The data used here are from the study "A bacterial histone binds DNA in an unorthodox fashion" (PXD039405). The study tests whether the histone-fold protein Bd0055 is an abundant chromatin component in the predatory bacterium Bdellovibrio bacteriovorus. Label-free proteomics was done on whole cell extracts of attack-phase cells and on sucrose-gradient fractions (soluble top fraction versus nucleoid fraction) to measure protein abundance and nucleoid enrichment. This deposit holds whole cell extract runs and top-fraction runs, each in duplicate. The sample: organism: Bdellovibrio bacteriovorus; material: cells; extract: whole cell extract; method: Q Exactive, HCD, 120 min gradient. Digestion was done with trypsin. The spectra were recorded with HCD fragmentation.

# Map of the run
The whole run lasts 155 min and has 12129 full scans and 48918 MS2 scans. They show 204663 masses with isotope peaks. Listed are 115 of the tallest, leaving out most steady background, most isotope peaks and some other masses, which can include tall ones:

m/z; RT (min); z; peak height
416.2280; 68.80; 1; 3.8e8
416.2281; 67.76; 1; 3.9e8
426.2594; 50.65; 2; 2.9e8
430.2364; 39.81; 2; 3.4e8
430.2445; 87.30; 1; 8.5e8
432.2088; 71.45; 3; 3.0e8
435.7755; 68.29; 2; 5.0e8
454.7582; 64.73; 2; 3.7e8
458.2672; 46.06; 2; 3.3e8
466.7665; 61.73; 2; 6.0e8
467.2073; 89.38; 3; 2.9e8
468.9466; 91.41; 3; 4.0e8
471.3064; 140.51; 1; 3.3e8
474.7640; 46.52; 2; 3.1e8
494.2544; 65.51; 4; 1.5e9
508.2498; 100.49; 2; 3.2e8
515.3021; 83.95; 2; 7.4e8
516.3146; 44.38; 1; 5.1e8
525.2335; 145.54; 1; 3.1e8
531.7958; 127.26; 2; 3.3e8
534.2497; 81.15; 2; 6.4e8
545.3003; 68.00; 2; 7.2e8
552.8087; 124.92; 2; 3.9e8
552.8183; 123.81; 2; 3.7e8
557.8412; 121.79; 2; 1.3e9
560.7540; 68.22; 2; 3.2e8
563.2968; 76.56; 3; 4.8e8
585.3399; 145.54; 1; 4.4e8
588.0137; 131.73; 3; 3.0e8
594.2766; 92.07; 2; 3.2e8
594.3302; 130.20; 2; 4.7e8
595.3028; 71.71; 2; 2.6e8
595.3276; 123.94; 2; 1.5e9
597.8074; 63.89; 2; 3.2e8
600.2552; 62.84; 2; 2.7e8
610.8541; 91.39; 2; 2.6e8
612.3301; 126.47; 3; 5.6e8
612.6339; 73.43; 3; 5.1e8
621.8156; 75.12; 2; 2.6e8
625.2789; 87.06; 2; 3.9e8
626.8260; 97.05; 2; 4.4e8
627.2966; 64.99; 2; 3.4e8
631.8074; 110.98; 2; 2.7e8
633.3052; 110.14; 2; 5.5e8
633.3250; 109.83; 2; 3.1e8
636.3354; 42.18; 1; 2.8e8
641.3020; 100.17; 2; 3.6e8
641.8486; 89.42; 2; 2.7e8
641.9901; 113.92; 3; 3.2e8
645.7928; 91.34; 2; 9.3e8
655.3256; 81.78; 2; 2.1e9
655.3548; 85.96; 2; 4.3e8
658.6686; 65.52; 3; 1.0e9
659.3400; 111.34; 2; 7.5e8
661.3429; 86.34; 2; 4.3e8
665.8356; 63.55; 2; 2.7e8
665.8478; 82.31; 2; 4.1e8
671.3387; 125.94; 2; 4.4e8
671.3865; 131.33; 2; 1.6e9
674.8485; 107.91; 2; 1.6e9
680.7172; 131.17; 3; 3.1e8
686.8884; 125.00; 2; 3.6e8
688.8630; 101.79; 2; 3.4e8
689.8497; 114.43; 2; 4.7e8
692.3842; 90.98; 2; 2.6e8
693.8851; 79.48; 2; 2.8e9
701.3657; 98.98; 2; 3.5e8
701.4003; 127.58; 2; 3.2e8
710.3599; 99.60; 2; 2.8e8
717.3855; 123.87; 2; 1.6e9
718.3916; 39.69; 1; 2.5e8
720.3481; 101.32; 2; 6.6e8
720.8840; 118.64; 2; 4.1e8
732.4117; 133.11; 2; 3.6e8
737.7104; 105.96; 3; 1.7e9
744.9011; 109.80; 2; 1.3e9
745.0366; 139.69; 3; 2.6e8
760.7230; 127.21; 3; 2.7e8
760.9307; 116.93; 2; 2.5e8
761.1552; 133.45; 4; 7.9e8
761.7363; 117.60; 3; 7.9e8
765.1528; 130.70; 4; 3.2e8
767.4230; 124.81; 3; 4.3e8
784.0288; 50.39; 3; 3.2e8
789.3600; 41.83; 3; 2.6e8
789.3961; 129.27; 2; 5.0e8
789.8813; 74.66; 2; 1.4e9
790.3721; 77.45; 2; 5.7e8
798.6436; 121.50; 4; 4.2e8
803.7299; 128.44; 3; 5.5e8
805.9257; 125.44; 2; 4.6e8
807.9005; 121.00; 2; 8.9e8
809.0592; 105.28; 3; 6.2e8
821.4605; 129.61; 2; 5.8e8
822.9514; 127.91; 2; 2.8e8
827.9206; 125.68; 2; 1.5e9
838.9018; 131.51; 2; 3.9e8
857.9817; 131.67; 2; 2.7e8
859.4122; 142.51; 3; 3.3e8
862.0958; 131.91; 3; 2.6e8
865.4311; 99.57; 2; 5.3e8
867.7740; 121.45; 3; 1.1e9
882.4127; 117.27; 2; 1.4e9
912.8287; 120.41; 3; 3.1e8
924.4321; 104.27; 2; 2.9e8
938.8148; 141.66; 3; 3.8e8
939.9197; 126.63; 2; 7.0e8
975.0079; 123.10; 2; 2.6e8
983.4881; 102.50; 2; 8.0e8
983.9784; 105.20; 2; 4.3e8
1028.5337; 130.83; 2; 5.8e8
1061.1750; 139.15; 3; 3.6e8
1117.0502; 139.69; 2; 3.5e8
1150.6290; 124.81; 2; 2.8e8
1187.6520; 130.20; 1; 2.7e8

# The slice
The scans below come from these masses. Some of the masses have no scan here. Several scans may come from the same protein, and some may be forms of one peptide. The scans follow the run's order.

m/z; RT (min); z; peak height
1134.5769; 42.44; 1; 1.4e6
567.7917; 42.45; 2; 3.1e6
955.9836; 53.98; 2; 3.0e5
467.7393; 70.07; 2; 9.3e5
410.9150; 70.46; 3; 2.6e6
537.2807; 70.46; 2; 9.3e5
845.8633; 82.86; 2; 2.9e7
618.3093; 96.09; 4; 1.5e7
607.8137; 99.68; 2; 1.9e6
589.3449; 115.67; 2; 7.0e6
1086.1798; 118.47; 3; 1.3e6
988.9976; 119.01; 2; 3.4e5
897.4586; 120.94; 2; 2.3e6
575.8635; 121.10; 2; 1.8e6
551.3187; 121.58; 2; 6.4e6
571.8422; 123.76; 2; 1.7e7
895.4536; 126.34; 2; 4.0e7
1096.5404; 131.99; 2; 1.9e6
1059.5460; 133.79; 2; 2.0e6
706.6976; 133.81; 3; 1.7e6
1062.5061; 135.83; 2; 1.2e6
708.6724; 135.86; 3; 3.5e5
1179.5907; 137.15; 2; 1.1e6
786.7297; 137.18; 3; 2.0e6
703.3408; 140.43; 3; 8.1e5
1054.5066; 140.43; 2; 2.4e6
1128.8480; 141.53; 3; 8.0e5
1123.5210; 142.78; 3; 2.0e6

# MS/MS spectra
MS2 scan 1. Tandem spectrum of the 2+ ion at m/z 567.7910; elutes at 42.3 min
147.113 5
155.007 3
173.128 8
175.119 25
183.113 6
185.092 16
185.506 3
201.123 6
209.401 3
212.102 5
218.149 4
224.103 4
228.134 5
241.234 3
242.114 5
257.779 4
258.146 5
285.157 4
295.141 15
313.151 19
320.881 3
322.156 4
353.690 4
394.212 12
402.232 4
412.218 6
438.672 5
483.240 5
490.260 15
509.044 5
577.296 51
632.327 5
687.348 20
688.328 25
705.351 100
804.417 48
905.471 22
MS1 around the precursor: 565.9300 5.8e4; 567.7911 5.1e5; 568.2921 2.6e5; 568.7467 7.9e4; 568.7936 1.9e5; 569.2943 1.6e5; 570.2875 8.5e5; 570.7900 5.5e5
Fragment annotation: 705.351: y6, 577.296: y5, 804.417: y7, 688.328: y6-NH3, 175.119: y1, 905.471: y8, 687.348: y6-H2O, 313.151: b4-H2O, 490.260: y4, 173.128: int. TV-CO, 183.113: int. TV-H2O, 201.123: int. TV, 412.218: b5-H2O, 212.102: b3-H2O, 228.134: int. VQ
Top candidate: AGTTVQSTVDR
Estimated probability: 0.99
From: Protein BatD (batD, Q6MJI6)

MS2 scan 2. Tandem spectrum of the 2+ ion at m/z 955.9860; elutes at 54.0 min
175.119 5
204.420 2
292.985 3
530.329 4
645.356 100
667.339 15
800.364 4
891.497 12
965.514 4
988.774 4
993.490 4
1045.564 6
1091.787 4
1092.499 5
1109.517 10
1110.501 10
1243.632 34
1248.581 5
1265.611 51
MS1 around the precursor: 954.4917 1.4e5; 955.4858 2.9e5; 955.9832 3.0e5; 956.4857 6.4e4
Fragment annotation: -
Top candidate: unknown

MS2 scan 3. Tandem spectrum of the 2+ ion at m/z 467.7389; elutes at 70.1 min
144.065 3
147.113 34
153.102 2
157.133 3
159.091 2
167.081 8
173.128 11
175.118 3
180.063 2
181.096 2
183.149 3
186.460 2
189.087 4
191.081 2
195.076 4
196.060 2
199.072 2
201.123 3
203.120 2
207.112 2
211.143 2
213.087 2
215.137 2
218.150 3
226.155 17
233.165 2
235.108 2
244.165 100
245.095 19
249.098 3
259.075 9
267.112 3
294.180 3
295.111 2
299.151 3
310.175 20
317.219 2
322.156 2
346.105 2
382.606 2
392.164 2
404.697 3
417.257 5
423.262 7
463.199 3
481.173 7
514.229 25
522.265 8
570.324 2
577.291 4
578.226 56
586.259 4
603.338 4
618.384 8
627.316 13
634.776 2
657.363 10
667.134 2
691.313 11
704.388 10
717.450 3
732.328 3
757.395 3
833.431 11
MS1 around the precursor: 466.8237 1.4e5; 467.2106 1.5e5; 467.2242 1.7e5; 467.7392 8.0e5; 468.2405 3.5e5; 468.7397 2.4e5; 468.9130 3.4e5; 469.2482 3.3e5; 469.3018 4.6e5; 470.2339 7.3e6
Fragment annotation: 244.165: y2, 578.226: int. PM[Oxidation]FAD, 147.113: y1, 226.155: y2-H2O, 627.316: b6-CH4SO, 691.313: b6, 481.173: int. M[Oxidation]FAD, 577.291: y5, 183.149: a2, 463.199: int. PM[Oxidation]FA, 294.180: b3-CH4SO, 392.164: int. PM[Oxidation]F, 211.143: b2
Top candidate: IPM[Oxidation]FADPK
Estimated probability: 0.90
From: Putative transcriptional regulator (Bd3060, Q6MIT8)

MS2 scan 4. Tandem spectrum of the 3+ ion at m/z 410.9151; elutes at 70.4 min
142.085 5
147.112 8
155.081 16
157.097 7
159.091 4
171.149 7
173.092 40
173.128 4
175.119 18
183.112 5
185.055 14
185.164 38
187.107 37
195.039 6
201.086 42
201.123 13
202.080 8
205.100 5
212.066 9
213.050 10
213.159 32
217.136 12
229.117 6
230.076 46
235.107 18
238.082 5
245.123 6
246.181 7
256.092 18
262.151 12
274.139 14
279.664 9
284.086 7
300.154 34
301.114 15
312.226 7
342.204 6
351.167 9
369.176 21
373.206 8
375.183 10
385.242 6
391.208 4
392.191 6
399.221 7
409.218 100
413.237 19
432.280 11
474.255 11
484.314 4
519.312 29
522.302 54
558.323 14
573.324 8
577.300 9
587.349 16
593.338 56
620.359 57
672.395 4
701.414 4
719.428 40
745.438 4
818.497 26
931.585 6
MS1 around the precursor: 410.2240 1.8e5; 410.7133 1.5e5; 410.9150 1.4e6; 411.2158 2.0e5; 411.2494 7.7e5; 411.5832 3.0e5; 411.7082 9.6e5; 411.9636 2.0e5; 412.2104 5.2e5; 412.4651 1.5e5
Fragment annotation: -
Top candidate: not identified

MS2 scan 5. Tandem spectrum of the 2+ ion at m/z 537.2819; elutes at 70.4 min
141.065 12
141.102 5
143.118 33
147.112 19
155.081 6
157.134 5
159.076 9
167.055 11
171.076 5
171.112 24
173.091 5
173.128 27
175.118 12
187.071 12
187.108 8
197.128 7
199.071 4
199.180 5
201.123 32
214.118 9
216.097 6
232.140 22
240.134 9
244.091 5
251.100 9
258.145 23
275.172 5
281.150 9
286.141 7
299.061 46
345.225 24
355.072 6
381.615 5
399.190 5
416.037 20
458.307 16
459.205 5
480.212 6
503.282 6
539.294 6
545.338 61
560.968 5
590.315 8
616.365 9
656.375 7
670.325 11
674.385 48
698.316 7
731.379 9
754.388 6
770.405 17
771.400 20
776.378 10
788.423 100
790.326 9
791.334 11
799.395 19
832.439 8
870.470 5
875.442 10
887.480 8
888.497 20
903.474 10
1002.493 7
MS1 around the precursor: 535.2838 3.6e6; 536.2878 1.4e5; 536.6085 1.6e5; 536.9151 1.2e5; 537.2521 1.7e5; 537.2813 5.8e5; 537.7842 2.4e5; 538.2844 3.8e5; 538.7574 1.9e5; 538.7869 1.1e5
Fragment annotation: 788.423: y7, 545.338: y5, 674.385: y6, 143.118: int. IG-CO, 201.123: int. SL, 173.128: int. SL-CO, 345.225: y3, 171.112: int. IG, 258.145: a3, 232.140: y2, 771.400: y7-NH3, 770.405: y7-H2O, 458.307: y4, 187.071: b2, 175.118: y1, 159.076: a2, 214.118: int. VN, 286.141: b3, 656.375: y6-H2O, 216.097: int. NE-CO, 870.470: y8-NH3, 244.091: int. NE
Top candidate: ADVNESLIGR
Estimated probability: 0.99
From: Putative transcriptional regulator (Bd3060, Q6MIT8)

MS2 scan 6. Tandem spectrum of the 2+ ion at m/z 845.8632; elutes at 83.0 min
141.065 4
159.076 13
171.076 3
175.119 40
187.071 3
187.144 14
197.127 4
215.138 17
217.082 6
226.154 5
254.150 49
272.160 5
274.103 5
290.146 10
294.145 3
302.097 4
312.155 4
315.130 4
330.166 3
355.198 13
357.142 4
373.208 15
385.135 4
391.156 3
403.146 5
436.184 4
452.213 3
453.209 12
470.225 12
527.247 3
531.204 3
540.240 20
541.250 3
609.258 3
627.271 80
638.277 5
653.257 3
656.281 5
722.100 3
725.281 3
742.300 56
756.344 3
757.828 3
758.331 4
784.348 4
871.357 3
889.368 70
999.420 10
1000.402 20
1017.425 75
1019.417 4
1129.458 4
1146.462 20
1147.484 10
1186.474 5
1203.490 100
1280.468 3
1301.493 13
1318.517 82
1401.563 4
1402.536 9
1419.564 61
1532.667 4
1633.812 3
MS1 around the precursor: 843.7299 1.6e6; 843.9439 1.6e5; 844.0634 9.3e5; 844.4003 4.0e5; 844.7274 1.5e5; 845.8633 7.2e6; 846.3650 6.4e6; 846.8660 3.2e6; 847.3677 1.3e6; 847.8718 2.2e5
Fragment annotation: -
Top candidate: unidentified

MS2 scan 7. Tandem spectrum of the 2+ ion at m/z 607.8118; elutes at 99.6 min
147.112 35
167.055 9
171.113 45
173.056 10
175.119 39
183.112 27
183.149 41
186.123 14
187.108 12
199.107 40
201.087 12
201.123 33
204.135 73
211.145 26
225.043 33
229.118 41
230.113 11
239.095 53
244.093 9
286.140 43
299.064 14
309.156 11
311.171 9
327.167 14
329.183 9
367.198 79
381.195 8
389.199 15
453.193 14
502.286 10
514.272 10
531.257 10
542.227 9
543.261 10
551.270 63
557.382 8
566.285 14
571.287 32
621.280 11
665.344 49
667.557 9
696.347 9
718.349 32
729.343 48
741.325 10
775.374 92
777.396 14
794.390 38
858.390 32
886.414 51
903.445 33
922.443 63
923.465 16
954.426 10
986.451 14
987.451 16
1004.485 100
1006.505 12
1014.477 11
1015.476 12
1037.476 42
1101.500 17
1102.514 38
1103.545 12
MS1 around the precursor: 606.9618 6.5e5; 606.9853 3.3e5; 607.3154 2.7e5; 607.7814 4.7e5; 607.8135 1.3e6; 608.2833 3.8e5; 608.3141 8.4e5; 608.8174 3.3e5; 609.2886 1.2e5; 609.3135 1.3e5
Fragment annotation: 1004.485: y9, 775.374: y7, 367.198: y3, 204.135: y2, 551.270: y10^2, 886.414: y8-NH3, 171.113: int. PT-CO, 183.149: a2, 199.107: int. PT, 147.112: y1, 903.445: y8, 571.287: y5, 718.349: y6, 211.145: b2, 987.451: y9-NH3, 186.123: y2-H2O, 327.167: int. PTQ, 187.108: y2-NH3, 309.156: int. PTQ-H2O, 230.113: int. TQ, 531.257: int. PTQGF, 514.272: y4
Top candidate: LPTQGFGFYGK
Estimated probability: 0.99
From: Protein BatD (batD, Q6MJI6)

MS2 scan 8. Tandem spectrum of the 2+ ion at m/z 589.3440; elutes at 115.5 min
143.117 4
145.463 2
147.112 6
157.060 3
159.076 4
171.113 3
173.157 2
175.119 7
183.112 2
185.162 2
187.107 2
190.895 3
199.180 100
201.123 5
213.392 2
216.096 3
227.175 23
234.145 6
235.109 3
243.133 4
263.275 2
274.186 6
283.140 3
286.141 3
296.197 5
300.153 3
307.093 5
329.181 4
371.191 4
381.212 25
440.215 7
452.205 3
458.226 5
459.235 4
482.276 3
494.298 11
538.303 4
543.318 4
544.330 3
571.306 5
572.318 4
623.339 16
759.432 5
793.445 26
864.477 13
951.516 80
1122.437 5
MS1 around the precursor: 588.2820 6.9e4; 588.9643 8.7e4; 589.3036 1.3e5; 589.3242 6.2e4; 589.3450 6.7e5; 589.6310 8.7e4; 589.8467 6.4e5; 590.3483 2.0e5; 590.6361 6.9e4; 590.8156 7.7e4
Fragment annotation: 199.180: a2, 951.516: y9, 793.445: y7, 381.212: y3, 227.175: b2, 623.339: y5, 864.477: y8, 494.298: y4, 234.145: y2, 147.112: y1, 201.123: int. IS, 296.197: b3-H2O, 329.181: int. ISAG, 243.133: int. IE, 159.076: int. SA, 143.117: int. GI-CO, 371.191: int. AGIE, 171.113: int. GI, 235.109: int. FS, 300.153: int. GIE, 216.096: int. SAG, 183.112: int. IS-H2O
Top candidate: LISAGIEIFSK
Estimated probability: 0.99
From: Putative transcriptional regulator (Bd3060, Q6MIT8)

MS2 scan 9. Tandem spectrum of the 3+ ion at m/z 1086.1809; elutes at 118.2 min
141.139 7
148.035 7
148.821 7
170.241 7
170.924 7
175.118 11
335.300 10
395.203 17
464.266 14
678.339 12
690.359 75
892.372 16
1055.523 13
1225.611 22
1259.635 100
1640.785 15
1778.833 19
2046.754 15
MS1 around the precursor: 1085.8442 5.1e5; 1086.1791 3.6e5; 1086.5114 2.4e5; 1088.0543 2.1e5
Fragment annotation: 1259.635: y12, 690.359: y6, 464.266: y4, 1055.523: b9, 175.118: y1
Top candidate: LLQQQMQGQQQEDYGGYPNSTGLPEAAFR picked at isotope +2
Estimated probability: 0.60
From: Protein BatD (batD, Q6MJI6), if the peptide is right

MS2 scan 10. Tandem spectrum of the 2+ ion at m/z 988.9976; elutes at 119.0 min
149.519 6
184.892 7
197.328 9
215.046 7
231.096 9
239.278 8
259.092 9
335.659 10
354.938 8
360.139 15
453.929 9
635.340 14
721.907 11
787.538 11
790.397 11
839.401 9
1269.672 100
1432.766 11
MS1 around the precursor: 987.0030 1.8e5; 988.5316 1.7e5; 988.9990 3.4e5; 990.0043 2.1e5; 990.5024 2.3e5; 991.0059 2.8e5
Fragment annotation: 1269.672: y12, 360.139: b3, 635.340: y12^2, 259.092: int. EE, 231.096: b2
Top candidate: TEELAYPPQDTLAAELSK picked at isotope +1
Estimated probability: 0.60
From: Putative transcriptional regulator (Bd3060, Q6MIT8), if the peptide is right

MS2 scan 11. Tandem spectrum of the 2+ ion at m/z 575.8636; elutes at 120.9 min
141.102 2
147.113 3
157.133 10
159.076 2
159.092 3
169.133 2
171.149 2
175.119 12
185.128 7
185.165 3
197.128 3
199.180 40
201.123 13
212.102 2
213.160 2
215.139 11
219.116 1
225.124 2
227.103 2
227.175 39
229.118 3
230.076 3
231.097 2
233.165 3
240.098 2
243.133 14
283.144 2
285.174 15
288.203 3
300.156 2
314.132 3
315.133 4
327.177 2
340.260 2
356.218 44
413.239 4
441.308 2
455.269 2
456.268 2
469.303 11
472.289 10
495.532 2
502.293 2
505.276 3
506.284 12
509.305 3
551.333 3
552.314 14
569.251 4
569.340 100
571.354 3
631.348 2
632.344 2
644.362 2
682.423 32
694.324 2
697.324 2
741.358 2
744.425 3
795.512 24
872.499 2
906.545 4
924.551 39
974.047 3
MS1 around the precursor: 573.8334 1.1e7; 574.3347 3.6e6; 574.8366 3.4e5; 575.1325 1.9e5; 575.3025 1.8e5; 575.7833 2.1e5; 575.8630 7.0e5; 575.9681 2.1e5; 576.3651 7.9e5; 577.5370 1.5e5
Fragment annotation: 569.340: y5, 356.218: b3, 199.180: a2, 924.551: y8, 227.175: b2, 682.423: y6, 795.512: y7, 285.174: y5^2, 243.133: int. LE, 552.314: y5-NH3, 201.123: int. SI, 175.119: y1, 469.303: b4, 215.139: int. LE-CO, 472.289: y4, 906.545: y8-H2O, 288.203: y2, 551.333: y5-H2O, 441.308: a4, 225.124: int. LE-H2O
Top candidate: LLEIIPPSIR
Estimated probability: 0.99
From: Protein BatD (batD, Q6MJI6)

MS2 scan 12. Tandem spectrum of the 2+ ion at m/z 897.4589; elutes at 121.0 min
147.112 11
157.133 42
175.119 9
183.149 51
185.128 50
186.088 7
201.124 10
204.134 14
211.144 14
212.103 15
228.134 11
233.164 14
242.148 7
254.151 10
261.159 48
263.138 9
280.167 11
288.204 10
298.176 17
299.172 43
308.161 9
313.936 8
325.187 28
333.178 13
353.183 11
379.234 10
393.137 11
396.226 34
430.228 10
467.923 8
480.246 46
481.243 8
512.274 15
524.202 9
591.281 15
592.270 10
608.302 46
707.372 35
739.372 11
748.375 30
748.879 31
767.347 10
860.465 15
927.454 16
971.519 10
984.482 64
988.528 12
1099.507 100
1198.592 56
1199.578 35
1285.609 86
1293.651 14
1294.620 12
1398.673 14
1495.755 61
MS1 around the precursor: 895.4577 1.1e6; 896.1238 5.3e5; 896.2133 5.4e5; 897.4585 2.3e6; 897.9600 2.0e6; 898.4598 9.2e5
Fragment annotation: 1099.507: y10, 1285.609: y12, 984.482: y9, 1495.755: y14, 1198.592: y11, 183.149: int. PL-CO, 185.128: b2, 480.246: y4, 608.302: y5, 299.172: b3, 157.133: a2, 707.372: y6, 396.226: b4, 748.879: y14^2 isotope, 748.375: y14^2, 325.187: int. LNP, 298.176: int. PLS, 927.454: y8, 212.103: int. NP, 591.281: y5-NH3, 512.274: int. PLSVD, 211.144: int. PL, 1398.673: y13, 204.134: y2, 333.178: y3, 228.134: int. LN, 147.112: y1, 739.372: y14-H2O^2, 280.167: int. PLS-H2O, 201.124: int. LS, 263.138: int. YV
Top candidate: ALNPLSVDGGYVQFEGK
Estimated probability: 0.99
From: Uncharacterized protein (Bd0481, Q6MQI5)

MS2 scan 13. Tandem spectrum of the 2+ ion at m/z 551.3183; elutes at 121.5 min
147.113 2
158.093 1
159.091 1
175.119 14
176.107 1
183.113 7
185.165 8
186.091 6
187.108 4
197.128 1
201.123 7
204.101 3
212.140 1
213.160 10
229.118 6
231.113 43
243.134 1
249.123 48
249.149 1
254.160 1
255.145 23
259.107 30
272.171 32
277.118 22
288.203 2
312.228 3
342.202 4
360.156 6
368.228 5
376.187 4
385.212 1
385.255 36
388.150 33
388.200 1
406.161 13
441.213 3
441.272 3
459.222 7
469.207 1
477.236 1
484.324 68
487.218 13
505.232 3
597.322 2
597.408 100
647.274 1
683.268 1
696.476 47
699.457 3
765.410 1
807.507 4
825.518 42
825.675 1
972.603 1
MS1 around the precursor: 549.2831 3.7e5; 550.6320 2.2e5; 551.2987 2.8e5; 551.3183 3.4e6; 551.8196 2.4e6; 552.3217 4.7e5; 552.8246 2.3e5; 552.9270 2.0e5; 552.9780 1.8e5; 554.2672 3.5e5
Fragment annotation: 597.408: y5, 484.324: y4, 249.123: a2, 696.476: y6, 825.518: y7, 385.255: y3, 388.150: b3-H2O, 272.171: y2, 259.107: b2-H2O, 255.145: y2-NH3, 277.118: b2, 175.119: y1, 487.218: b4-H2O, 406.161: b3, 213.160: int. VL, 185.165: int. VL-CO, 201.123: int. EV-CO, 229.118: int. EV, 368.228: y3-NH3, 807.507: y7-H2O, 342.202: int. EVL, 376.187: int. FEV, 505.232: b4, 441.272: int. EVLV, 312.228: int. VLV, 158.093: y1-NH3, 477.236: a4, 254.160: y2-H2O
Top candidate: EFEVLVIPR
Estimated probability: 0.99
From: Protein BatD (batD, Q6MJI6)

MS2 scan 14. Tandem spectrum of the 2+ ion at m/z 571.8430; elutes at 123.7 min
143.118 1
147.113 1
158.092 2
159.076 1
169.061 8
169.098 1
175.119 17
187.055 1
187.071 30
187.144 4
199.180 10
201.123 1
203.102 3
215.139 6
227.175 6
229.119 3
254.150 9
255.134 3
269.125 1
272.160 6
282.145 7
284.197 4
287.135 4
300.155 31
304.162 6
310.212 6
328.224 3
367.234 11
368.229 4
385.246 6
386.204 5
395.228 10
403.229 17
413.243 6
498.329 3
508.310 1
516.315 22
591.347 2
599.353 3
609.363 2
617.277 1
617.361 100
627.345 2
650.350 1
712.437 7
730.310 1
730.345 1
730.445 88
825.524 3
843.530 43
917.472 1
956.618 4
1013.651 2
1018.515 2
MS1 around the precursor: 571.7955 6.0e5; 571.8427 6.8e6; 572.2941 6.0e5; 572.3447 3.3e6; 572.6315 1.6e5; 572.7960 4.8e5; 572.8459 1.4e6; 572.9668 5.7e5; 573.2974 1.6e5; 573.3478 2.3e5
Fragment annotation: 617.361: y5, 730.445: y6, 843.530: y7, 300.155: b3, 187.071: b2, 516.315: y4, 175.119: y1, 403.229: y3, 199.180: int. LL-CO, 395.228: b4-H2O, 169.061: b2-H2O, 282.145: b3-H2O, 712.437: y6-H2O, 272.160: a3, 385.246: a4, 215.139: int. LT, 227.175: int. LL, 310.212: int. LLT-H2O, 413.243: b4, 304.162: y2, 386.204: y3-NH3, 187.144: int. LT-CO, 284.197: int. GLL, 287.135: y2-NH3, 956.618: y8, 825.524: y7-H2O, 229.119: int. VE, 599.353: y5-H2O, 328.224: int. LLT, 158.092: y1-NH3, 609.363: b6-H2O, 159.076: a2, 508.310: b5-H2O, 201.123: int. VE-CO
Top candidate: EGLLLTIVER
Estimated probability: 0.99
From: Putative transcriptional regulator (Bd3060, Q6MIT8)

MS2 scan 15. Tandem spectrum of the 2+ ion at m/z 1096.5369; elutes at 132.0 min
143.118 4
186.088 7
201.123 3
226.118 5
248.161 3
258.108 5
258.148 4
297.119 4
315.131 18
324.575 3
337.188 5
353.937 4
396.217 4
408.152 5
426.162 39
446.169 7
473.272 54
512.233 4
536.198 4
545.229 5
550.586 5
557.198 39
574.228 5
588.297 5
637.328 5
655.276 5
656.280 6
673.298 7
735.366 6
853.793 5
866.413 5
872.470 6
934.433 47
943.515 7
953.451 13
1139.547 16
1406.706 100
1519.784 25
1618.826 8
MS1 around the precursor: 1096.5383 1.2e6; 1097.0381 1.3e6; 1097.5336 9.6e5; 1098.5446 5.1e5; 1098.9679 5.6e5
Fragment annotation: 1406.706: y13, 473.272: y4, 426.162: b4-NH3, 557.198: b5-NH3, 1519.784: y14, 315.131: b3, 1139.547: y10, 953.451: y8, 186.088: int. GQ, 446.169: int. EGQM, 673.298: b6, 656.280: b6-NH3, 735.366: y6, 226.118: int. PQ, 258.108: b2, 866.413: y7, 574.228: b5, 588.297: y5, 297.119: b3-H2O, 248.161: y2, 201.123: int. LS
Top candidate: QEGQMVLPGLSVSMFDPQTK
Estimated probability: 0.99
From: Protein BatD (batD, Q6MJI6)

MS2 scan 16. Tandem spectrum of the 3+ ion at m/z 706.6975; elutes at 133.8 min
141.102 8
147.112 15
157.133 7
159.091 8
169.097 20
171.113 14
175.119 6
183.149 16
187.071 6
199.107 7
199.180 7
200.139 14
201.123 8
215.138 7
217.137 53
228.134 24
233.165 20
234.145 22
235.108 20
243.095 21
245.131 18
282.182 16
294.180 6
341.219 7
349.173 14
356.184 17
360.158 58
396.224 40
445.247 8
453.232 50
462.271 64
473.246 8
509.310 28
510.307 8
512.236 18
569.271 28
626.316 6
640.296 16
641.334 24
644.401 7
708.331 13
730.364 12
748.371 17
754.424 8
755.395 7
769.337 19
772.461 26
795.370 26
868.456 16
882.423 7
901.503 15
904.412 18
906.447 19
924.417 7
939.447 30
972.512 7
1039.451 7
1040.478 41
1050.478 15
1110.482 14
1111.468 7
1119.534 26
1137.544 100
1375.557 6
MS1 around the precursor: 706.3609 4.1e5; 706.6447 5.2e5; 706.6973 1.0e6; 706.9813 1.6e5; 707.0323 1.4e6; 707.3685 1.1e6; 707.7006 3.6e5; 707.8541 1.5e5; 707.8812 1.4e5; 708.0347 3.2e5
Fragment annotation: 1137.544: y10, 360.158: b3, 217.137: a2, 1040.478: y9, 396.224: int. PALN, 939.447: y8, 569.271: y10^2, 509.310: int. PALNL, 1119.534: y10-H2O, 228.134: int. LN, 641.334: b6, 234.145: y2, 169.097: int. PA, 769.337: y6, 512.236: y4, 245.131: b2, 868.456: b8, 282.182: int. LPA, 640.296: y5, 147.112: y1, 171.113: int. GL, 349.173: y3, 200.139: int. LN-CO, 730.364: y13-H2O^2, 141.102: int. PA-CO, 754.424: b7, 445.247: a4, 473.246: b4, 341.219: int. LNL, 199.107: int. PT, 882.423: y7, 626.316: int. PTGLEQ
Top candidate: MIDLPALNLPTGLEQYDSK
Estimated probability: 0.99
From: Protein BatD (batD, Q6MJI6)

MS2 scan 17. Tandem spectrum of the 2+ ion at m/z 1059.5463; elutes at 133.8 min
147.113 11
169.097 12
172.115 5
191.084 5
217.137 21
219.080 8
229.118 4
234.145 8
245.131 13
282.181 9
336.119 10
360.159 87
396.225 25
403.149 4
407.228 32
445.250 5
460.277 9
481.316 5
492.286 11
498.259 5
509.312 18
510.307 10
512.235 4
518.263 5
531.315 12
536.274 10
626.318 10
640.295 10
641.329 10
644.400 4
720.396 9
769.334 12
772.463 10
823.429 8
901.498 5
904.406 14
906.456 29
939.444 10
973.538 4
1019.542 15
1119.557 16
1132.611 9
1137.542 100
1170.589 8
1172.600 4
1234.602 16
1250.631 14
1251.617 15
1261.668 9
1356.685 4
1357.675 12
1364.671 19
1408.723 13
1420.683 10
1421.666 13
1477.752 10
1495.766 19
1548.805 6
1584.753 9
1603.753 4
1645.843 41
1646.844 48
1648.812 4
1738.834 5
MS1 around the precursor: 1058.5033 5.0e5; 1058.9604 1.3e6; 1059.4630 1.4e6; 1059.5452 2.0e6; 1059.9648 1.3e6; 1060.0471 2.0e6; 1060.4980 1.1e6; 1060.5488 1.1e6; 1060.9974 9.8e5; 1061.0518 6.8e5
The same neutral mass as scan 16, at another charge and at about the same time. Recurring here: that scan's b6, y1, y2, y4, y5, y6, y8 and y10.
Fragment annotation: 1137.542: y10, 360.159: b3, 1646.844: y15 isotope, 1645.843: y15, 396.225: int. PALN, 217.137: a2, 1364.671: y12, 509.312: int. PALNL, 1250.631: y11, 245.131: b2, 769.334: y6, 169.097: int. PA, 147.113: y1, 939.444: y8, 640.295: y5, 1477.752: y13, 641.329: b6, 626.318: int. PTGLEQ, 282.181: int. LPA, 234.145: y2, 823.429: y15^2, 498.259: int. PTGLE, 512.235: y4, 229.118: int. ID
Top candidate: MIDLPALNLPTGLEQYDSK
Estimated probability: 0.99
From: Protein BatD (batD, Q6MJI6)

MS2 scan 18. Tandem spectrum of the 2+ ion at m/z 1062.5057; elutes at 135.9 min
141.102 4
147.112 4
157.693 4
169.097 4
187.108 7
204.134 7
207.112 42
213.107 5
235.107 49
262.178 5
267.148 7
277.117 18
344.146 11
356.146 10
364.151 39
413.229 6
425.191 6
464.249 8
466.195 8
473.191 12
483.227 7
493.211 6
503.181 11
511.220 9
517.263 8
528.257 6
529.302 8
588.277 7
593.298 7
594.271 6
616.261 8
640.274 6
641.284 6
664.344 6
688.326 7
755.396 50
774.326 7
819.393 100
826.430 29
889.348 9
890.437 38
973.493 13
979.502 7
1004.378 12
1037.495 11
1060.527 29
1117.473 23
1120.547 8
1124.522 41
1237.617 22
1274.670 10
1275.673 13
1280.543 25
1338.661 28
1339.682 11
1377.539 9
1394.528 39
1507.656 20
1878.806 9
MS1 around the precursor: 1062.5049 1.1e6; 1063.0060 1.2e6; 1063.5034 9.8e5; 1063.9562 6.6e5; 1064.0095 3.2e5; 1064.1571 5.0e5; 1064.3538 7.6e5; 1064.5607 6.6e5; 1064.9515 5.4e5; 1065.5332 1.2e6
Fragment annotation: 819.393: y7, 755.396: y7-CH4SO, 235.107: b2, 207.112: a2, 1124.522: y10, 364.151: b3, 890.437: y8, 826.430: y8-CH4SO, 1060.527: y10-CH4SO, 1338.661: y12, 1237.617: y11, 277.117: int. FE, 1275.673: y12-CH4SO isotope, 973.493: y9-CH4SO, 503.181: int. PEEM[Oxidation], 1037.495: y9, 356.146: int. PEE, 1274.670: y12-CH4SO, 511.220: b4, 464.249: y4, 616.261: int. PEEM[Oxidation]L, 529.302: y5-CH4SO, 187.108: y2-NH3, 483.227: a4, 593.298: y5, 204.134: y2, 640.274: b5-H2O, 493.211: b4-H2O, 147.112: y1, 169.097: int. AP, 141.102: int. AP-CO
Top candidate: SFEFFQTLSFAPEEM[Oxidation]LGK
Estimated probability: 0.99
From: Protein BatD (batD, Q6MJI6)

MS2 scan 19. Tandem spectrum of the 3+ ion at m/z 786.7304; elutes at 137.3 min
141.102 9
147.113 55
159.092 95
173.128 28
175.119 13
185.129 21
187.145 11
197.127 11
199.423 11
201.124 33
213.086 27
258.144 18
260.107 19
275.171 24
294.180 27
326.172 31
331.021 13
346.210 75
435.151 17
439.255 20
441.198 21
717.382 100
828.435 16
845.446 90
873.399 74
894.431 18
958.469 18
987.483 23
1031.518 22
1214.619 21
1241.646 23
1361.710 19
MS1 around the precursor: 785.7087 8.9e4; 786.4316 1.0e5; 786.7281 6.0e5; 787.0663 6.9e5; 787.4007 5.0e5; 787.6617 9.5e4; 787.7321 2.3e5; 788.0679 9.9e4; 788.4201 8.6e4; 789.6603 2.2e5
Fragment annotation: 717.382: y7, 159.092: immonium W, 845.446: y8, 346.210: y3, 873.399: b8, 147.113: y1, 326.172: b3, 213.086: int. PD, 275.171: y2, 1031.518: y9, 441.198: int. PDLD, 439.255: b4, 258.144: y2-NH3, 894.431: y16-NH3^2, 435.151: int. DGFD
Top candidate: LPDLDGFDLLNNWQSNAVAQK
Estimated probability: 0.90
From: Protein BatD (batD, Q6MJI6)

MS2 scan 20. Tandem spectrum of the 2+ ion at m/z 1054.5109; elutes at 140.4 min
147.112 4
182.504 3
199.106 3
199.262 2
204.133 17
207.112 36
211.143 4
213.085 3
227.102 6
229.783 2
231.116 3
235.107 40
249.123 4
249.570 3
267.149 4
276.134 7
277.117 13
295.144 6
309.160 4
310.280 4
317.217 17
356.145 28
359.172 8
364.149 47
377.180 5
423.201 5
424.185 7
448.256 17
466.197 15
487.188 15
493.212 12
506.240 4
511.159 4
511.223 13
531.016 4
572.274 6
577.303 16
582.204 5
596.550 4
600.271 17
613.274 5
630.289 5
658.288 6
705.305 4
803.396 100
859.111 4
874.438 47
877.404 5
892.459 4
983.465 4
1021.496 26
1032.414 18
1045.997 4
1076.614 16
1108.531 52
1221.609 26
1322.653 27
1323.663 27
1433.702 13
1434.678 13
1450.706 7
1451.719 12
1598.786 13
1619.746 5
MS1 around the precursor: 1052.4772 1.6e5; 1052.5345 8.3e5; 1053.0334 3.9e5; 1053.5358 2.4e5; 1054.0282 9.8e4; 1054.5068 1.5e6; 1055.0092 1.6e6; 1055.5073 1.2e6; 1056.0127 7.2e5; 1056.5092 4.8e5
Relative to scan 18, this peptide measures about 15.99 Da lighter. The peaks in common include that scan's b2, b3, b4, y1 and y2. Shifted by that mass: that scan's y4 to 448.256, y5 to 577.303, y7 to 803.396, y8 to 874.438, y9 to 1021.496.
Fragment annotation: 803.396: y7, 1108.531: y10, 874.438: y8, 364.149: b3, 235.107: b2, 207.112: a2, 356.145: int. PEE, 1323.663: y12 isotope, 1322.653: y12, 1021.496: y9, 1221.609: y11, 600.271: int. PEEML, 448.256: y4, 204.133: y2, 317.217: y3, 577.303: y5, 487.188: int. PEEM, 511.223: b4, 1433.702: y13-NH3, 277.117: int. FE, 493.212: b4-H2O, 1451.719: y13 isotope, 359.172: int. FQT-H2O, 424.185: int. FEF, 276.134: int. FQ, 1450.706: y13, 295.144: int. FF, 227.102: int. PE, 658.288: b5, 423.201: int. FFQ, 377.180: int. FQT, 630.289: a5, 249.123: int. FE-CO, 983.465: b8-NH3, 1045.997: precursor-NH3^2, 147.112: y1, 267.149: int. FF-CO, 199.106: int. PE-CO
Top candidate: SFEFFQTLSFAPEEMLGK
Estimated probability: 0.99
From: Protein BatD (batD, Q6MJI6)

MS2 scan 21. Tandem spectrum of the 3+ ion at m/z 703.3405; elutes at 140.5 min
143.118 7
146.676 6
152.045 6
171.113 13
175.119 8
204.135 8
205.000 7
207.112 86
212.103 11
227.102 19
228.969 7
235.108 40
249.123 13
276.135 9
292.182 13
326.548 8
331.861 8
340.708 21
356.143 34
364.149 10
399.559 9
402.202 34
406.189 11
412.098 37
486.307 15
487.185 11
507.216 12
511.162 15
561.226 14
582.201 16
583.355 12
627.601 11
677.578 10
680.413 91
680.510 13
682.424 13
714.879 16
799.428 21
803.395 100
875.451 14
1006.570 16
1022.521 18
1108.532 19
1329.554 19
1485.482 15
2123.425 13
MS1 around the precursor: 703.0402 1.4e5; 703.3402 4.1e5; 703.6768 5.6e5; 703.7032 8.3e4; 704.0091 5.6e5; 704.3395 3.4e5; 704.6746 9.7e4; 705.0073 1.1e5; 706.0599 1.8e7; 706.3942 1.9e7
The same neutral mass as scan 20, in a different charge state and at about the same time. The peaks in common include that scan's b2, b3, y2, y7 and y10.
Fragment annotation: 803.395: y7, 207.112: a2, 235.108: b2, 402.202: y7^2, 356.143: int. PEE, 1108.532: y10, 487.185: int. PEEM, 364.149: b3, 204.135: y2
Top candidate: SFEFFQTLSFAPEEMLGK
Estimated probability: 0.90
From: Protein BatD (batD, Q6MJI6)

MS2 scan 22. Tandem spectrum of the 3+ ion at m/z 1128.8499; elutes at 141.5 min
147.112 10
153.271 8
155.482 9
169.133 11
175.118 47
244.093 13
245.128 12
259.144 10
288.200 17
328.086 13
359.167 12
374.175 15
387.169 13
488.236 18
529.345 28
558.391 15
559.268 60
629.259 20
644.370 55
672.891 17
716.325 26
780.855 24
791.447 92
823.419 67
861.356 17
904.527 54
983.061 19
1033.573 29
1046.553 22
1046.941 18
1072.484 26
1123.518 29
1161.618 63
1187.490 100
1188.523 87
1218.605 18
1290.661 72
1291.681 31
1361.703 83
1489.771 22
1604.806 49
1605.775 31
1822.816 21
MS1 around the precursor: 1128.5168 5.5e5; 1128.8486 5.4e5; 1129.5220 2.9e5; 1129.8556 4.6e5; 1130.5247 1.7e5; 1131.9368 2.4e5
Fragment annotation: 791.447: y6, 1361.703: y11, 1290.661: y10, 1161.618: y9, 559.268: b5, 644.370: y5, 904.527: y7, 1604.806: y13, 175.118: y1, 1123.518: b11-CH4SO, 1033.573: y8, 529.345: y4, 1072.484: b10, 716.325: b13^2, 780.855: b14^2, 1489.771: y12, 629.259: int. PPGFDD, 488.236: b4, 1046.941: b19^2, 288.200: y2, 374.175: int. PFE, 244.093: int. DQ, 245.128: int. PF
Top candidate: RPSM[Oxidation]APPGFDDPFESMDQAEQEIFDQLLR picked at isotope +2
Estimated probability: 0.98
From: Protein BatD (batD, Q6MJI6)

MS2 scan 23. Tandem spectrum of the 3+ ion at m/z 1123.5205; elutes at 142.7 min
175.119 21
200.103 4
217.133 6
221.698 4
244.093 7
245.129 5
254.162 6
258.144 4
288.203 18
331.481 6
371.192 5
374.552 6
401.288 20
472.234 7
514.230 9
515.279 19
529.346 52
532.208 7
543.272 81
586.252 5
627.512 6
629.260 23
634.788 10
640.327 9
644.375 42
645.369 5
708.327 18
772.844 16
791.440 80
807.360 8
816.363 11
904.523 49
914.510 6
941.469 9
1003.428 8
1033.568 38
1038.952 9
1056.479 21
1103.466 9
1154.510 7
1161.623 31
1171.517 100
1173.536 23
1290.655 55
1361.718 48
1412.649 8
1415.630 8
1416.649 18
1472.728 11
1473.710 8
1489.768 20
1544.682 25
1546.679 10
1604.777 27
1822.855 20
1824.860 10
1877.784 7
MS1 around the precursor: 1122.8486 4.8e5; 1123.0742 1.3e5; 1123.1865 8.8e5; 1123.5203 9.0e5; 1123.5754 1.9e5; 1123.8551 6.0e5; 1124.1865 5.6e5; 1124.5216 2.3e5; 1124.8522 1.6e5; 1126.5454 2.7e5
Fragment annotation: 1171.517: b11, 543.272: b5, 791.440: y6, 1290.655: y10, 529.346: y4, 904.523: y7, 1361.718: y11, 644.375: y5, 1033.568: y8, 1161.623: y9, 1604.777: y13, 1544.682: b14, 629.260: int. PPGFDD, 1056.479: b10, 175.119: y1, 401.288: y3, 1822.855: y15, 1489.768: y12, 515.279: a5, 708.327: b13^2, 288.203: y2, 772.844: b14^2, 1472.728: y12-NH3, 816.363: b15^2, 634.788: b12^2, 640.327: b6, 1038.952: b19^2, 941.469: b9, 514.230: int. PPGFD, 1103.466: b20^2, 1003.428: b18^2, 1412.649: y24^2, 807.360: b15-H2O^2, 1415.630: b13, 1154.510: b11-NH3, 1877.784: b17, 244.093: int. DQ, 532.208: int. PGFDD, 472.234: b4, 217.133: int. PF-CO, 254.162: b2, 245.129: int. PF, 371.192: int. QEI, 200.103: int. QA
Top candidate: RPSMAPPGFDDPFESMDQAEQEIFDQLLR picked at isotope +2
Estimated probability: 0.99
From: Protein BatD (batD, Q6MJI6)

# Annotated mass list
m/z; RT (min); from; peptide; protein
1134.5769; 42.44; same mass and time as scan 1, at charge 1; AGTTVQSTVDR; batD
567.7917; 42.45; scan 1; AGTTVQSTVDR; batD
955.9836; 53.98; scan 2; no label; -
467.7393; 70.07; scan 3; IPM[Oxidation]FADPK; Putative transcriptional regulator (Q6MIT8)
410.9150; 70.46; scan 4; no label; -
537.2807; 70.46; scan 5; ADVNESLIGR; Putative transcriptional regulator (Q6MIT8)
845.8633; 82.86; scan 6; no label; -
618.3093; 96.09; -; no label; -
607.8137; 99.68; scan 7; LPTQGFGFYGK; batD
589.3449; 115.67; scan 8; LISAGIEIFSK; Putative transcriptional regulator (Q6MIT8)
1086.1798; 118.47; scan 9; LLQQQMQGQQQEDYGGYPNSTGLPEAAFR picked at isotope +2 (uncertain); batD, if the peptide is right
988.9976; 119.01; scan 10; TEELAYPPQDTLAAELSK picked at isotope +1 (uncertain); Putative transcriptional regulator (Q6MIT8), if the peptide is right
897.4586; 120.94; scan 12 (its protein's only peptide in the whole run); ALNPLSVDGGYVQFEGK; Uncharacterized protein (Q6MQI5) (rests on one peptide)
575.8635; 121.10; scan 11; LLEIIPPSIR; batD
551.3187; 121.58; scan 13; EFEVLVIPR; batD
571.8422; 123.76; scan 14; EGLLLTIVER; Putative transcriptional regulator (Q6MIT8)
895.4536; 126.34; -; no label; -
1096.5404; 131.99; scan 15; QEGQMVLPGLSVSMFDPQTK; batD
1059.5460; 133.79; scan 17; MIDLPALNLPTGLEQYDSK; batD
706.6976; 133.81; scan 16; MIDLPALNLPTGLEQYDSK; batD
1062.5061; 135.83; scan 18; SFEFFQTLSFAPEEM[Oxidation]LGK; batD
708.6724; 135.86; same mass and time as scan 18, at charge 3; SFEFFQTLSFAPEEM[Oxidation]LGK; batD
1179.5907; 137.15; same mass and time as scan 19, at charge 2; LPDLDGFDLLNNWQSNAVAQK; batD
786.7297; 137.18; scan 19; LPDLDGFDLLNNWQSNAVAQK; batD
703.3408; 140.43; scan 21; SFEFFQTLSFAPEEMLGK; batD
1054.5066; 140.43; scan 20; SFEFFQTLSFAPEEMLGK; batD
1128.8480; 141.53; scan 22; RPSM[Oxidation]APPGFDDPFESMDQAEQEIFDQLLR picked at isotope +2; batD
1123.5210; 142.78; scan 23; RPSMAPPGFDDPFESMDQAEQEIFDQLLR picked at isotope +2; batD

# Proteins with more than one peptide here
- Scans 1, 7, 11, 13, 15, 16, 17, 18, 19, 20, 21, 22 and 23: 9 peptides of Protein BatD (batD, Q6MJI6). These scans cover residues 23-33, 61-81, 147-175, 315-325, 390-408, 422-450, 596-605 and 615-632 of its 660 residues. Scan 9 may belong here too.
- Scans 3, 5, 8 and 14: 4 peptides of Putative transcriptional regulator (Bd3060, Q6MIT8). These scans cover residues 32-42, 57-66, 72-81 and 142-149 of its 216 residues. Scan 10 may belong here too.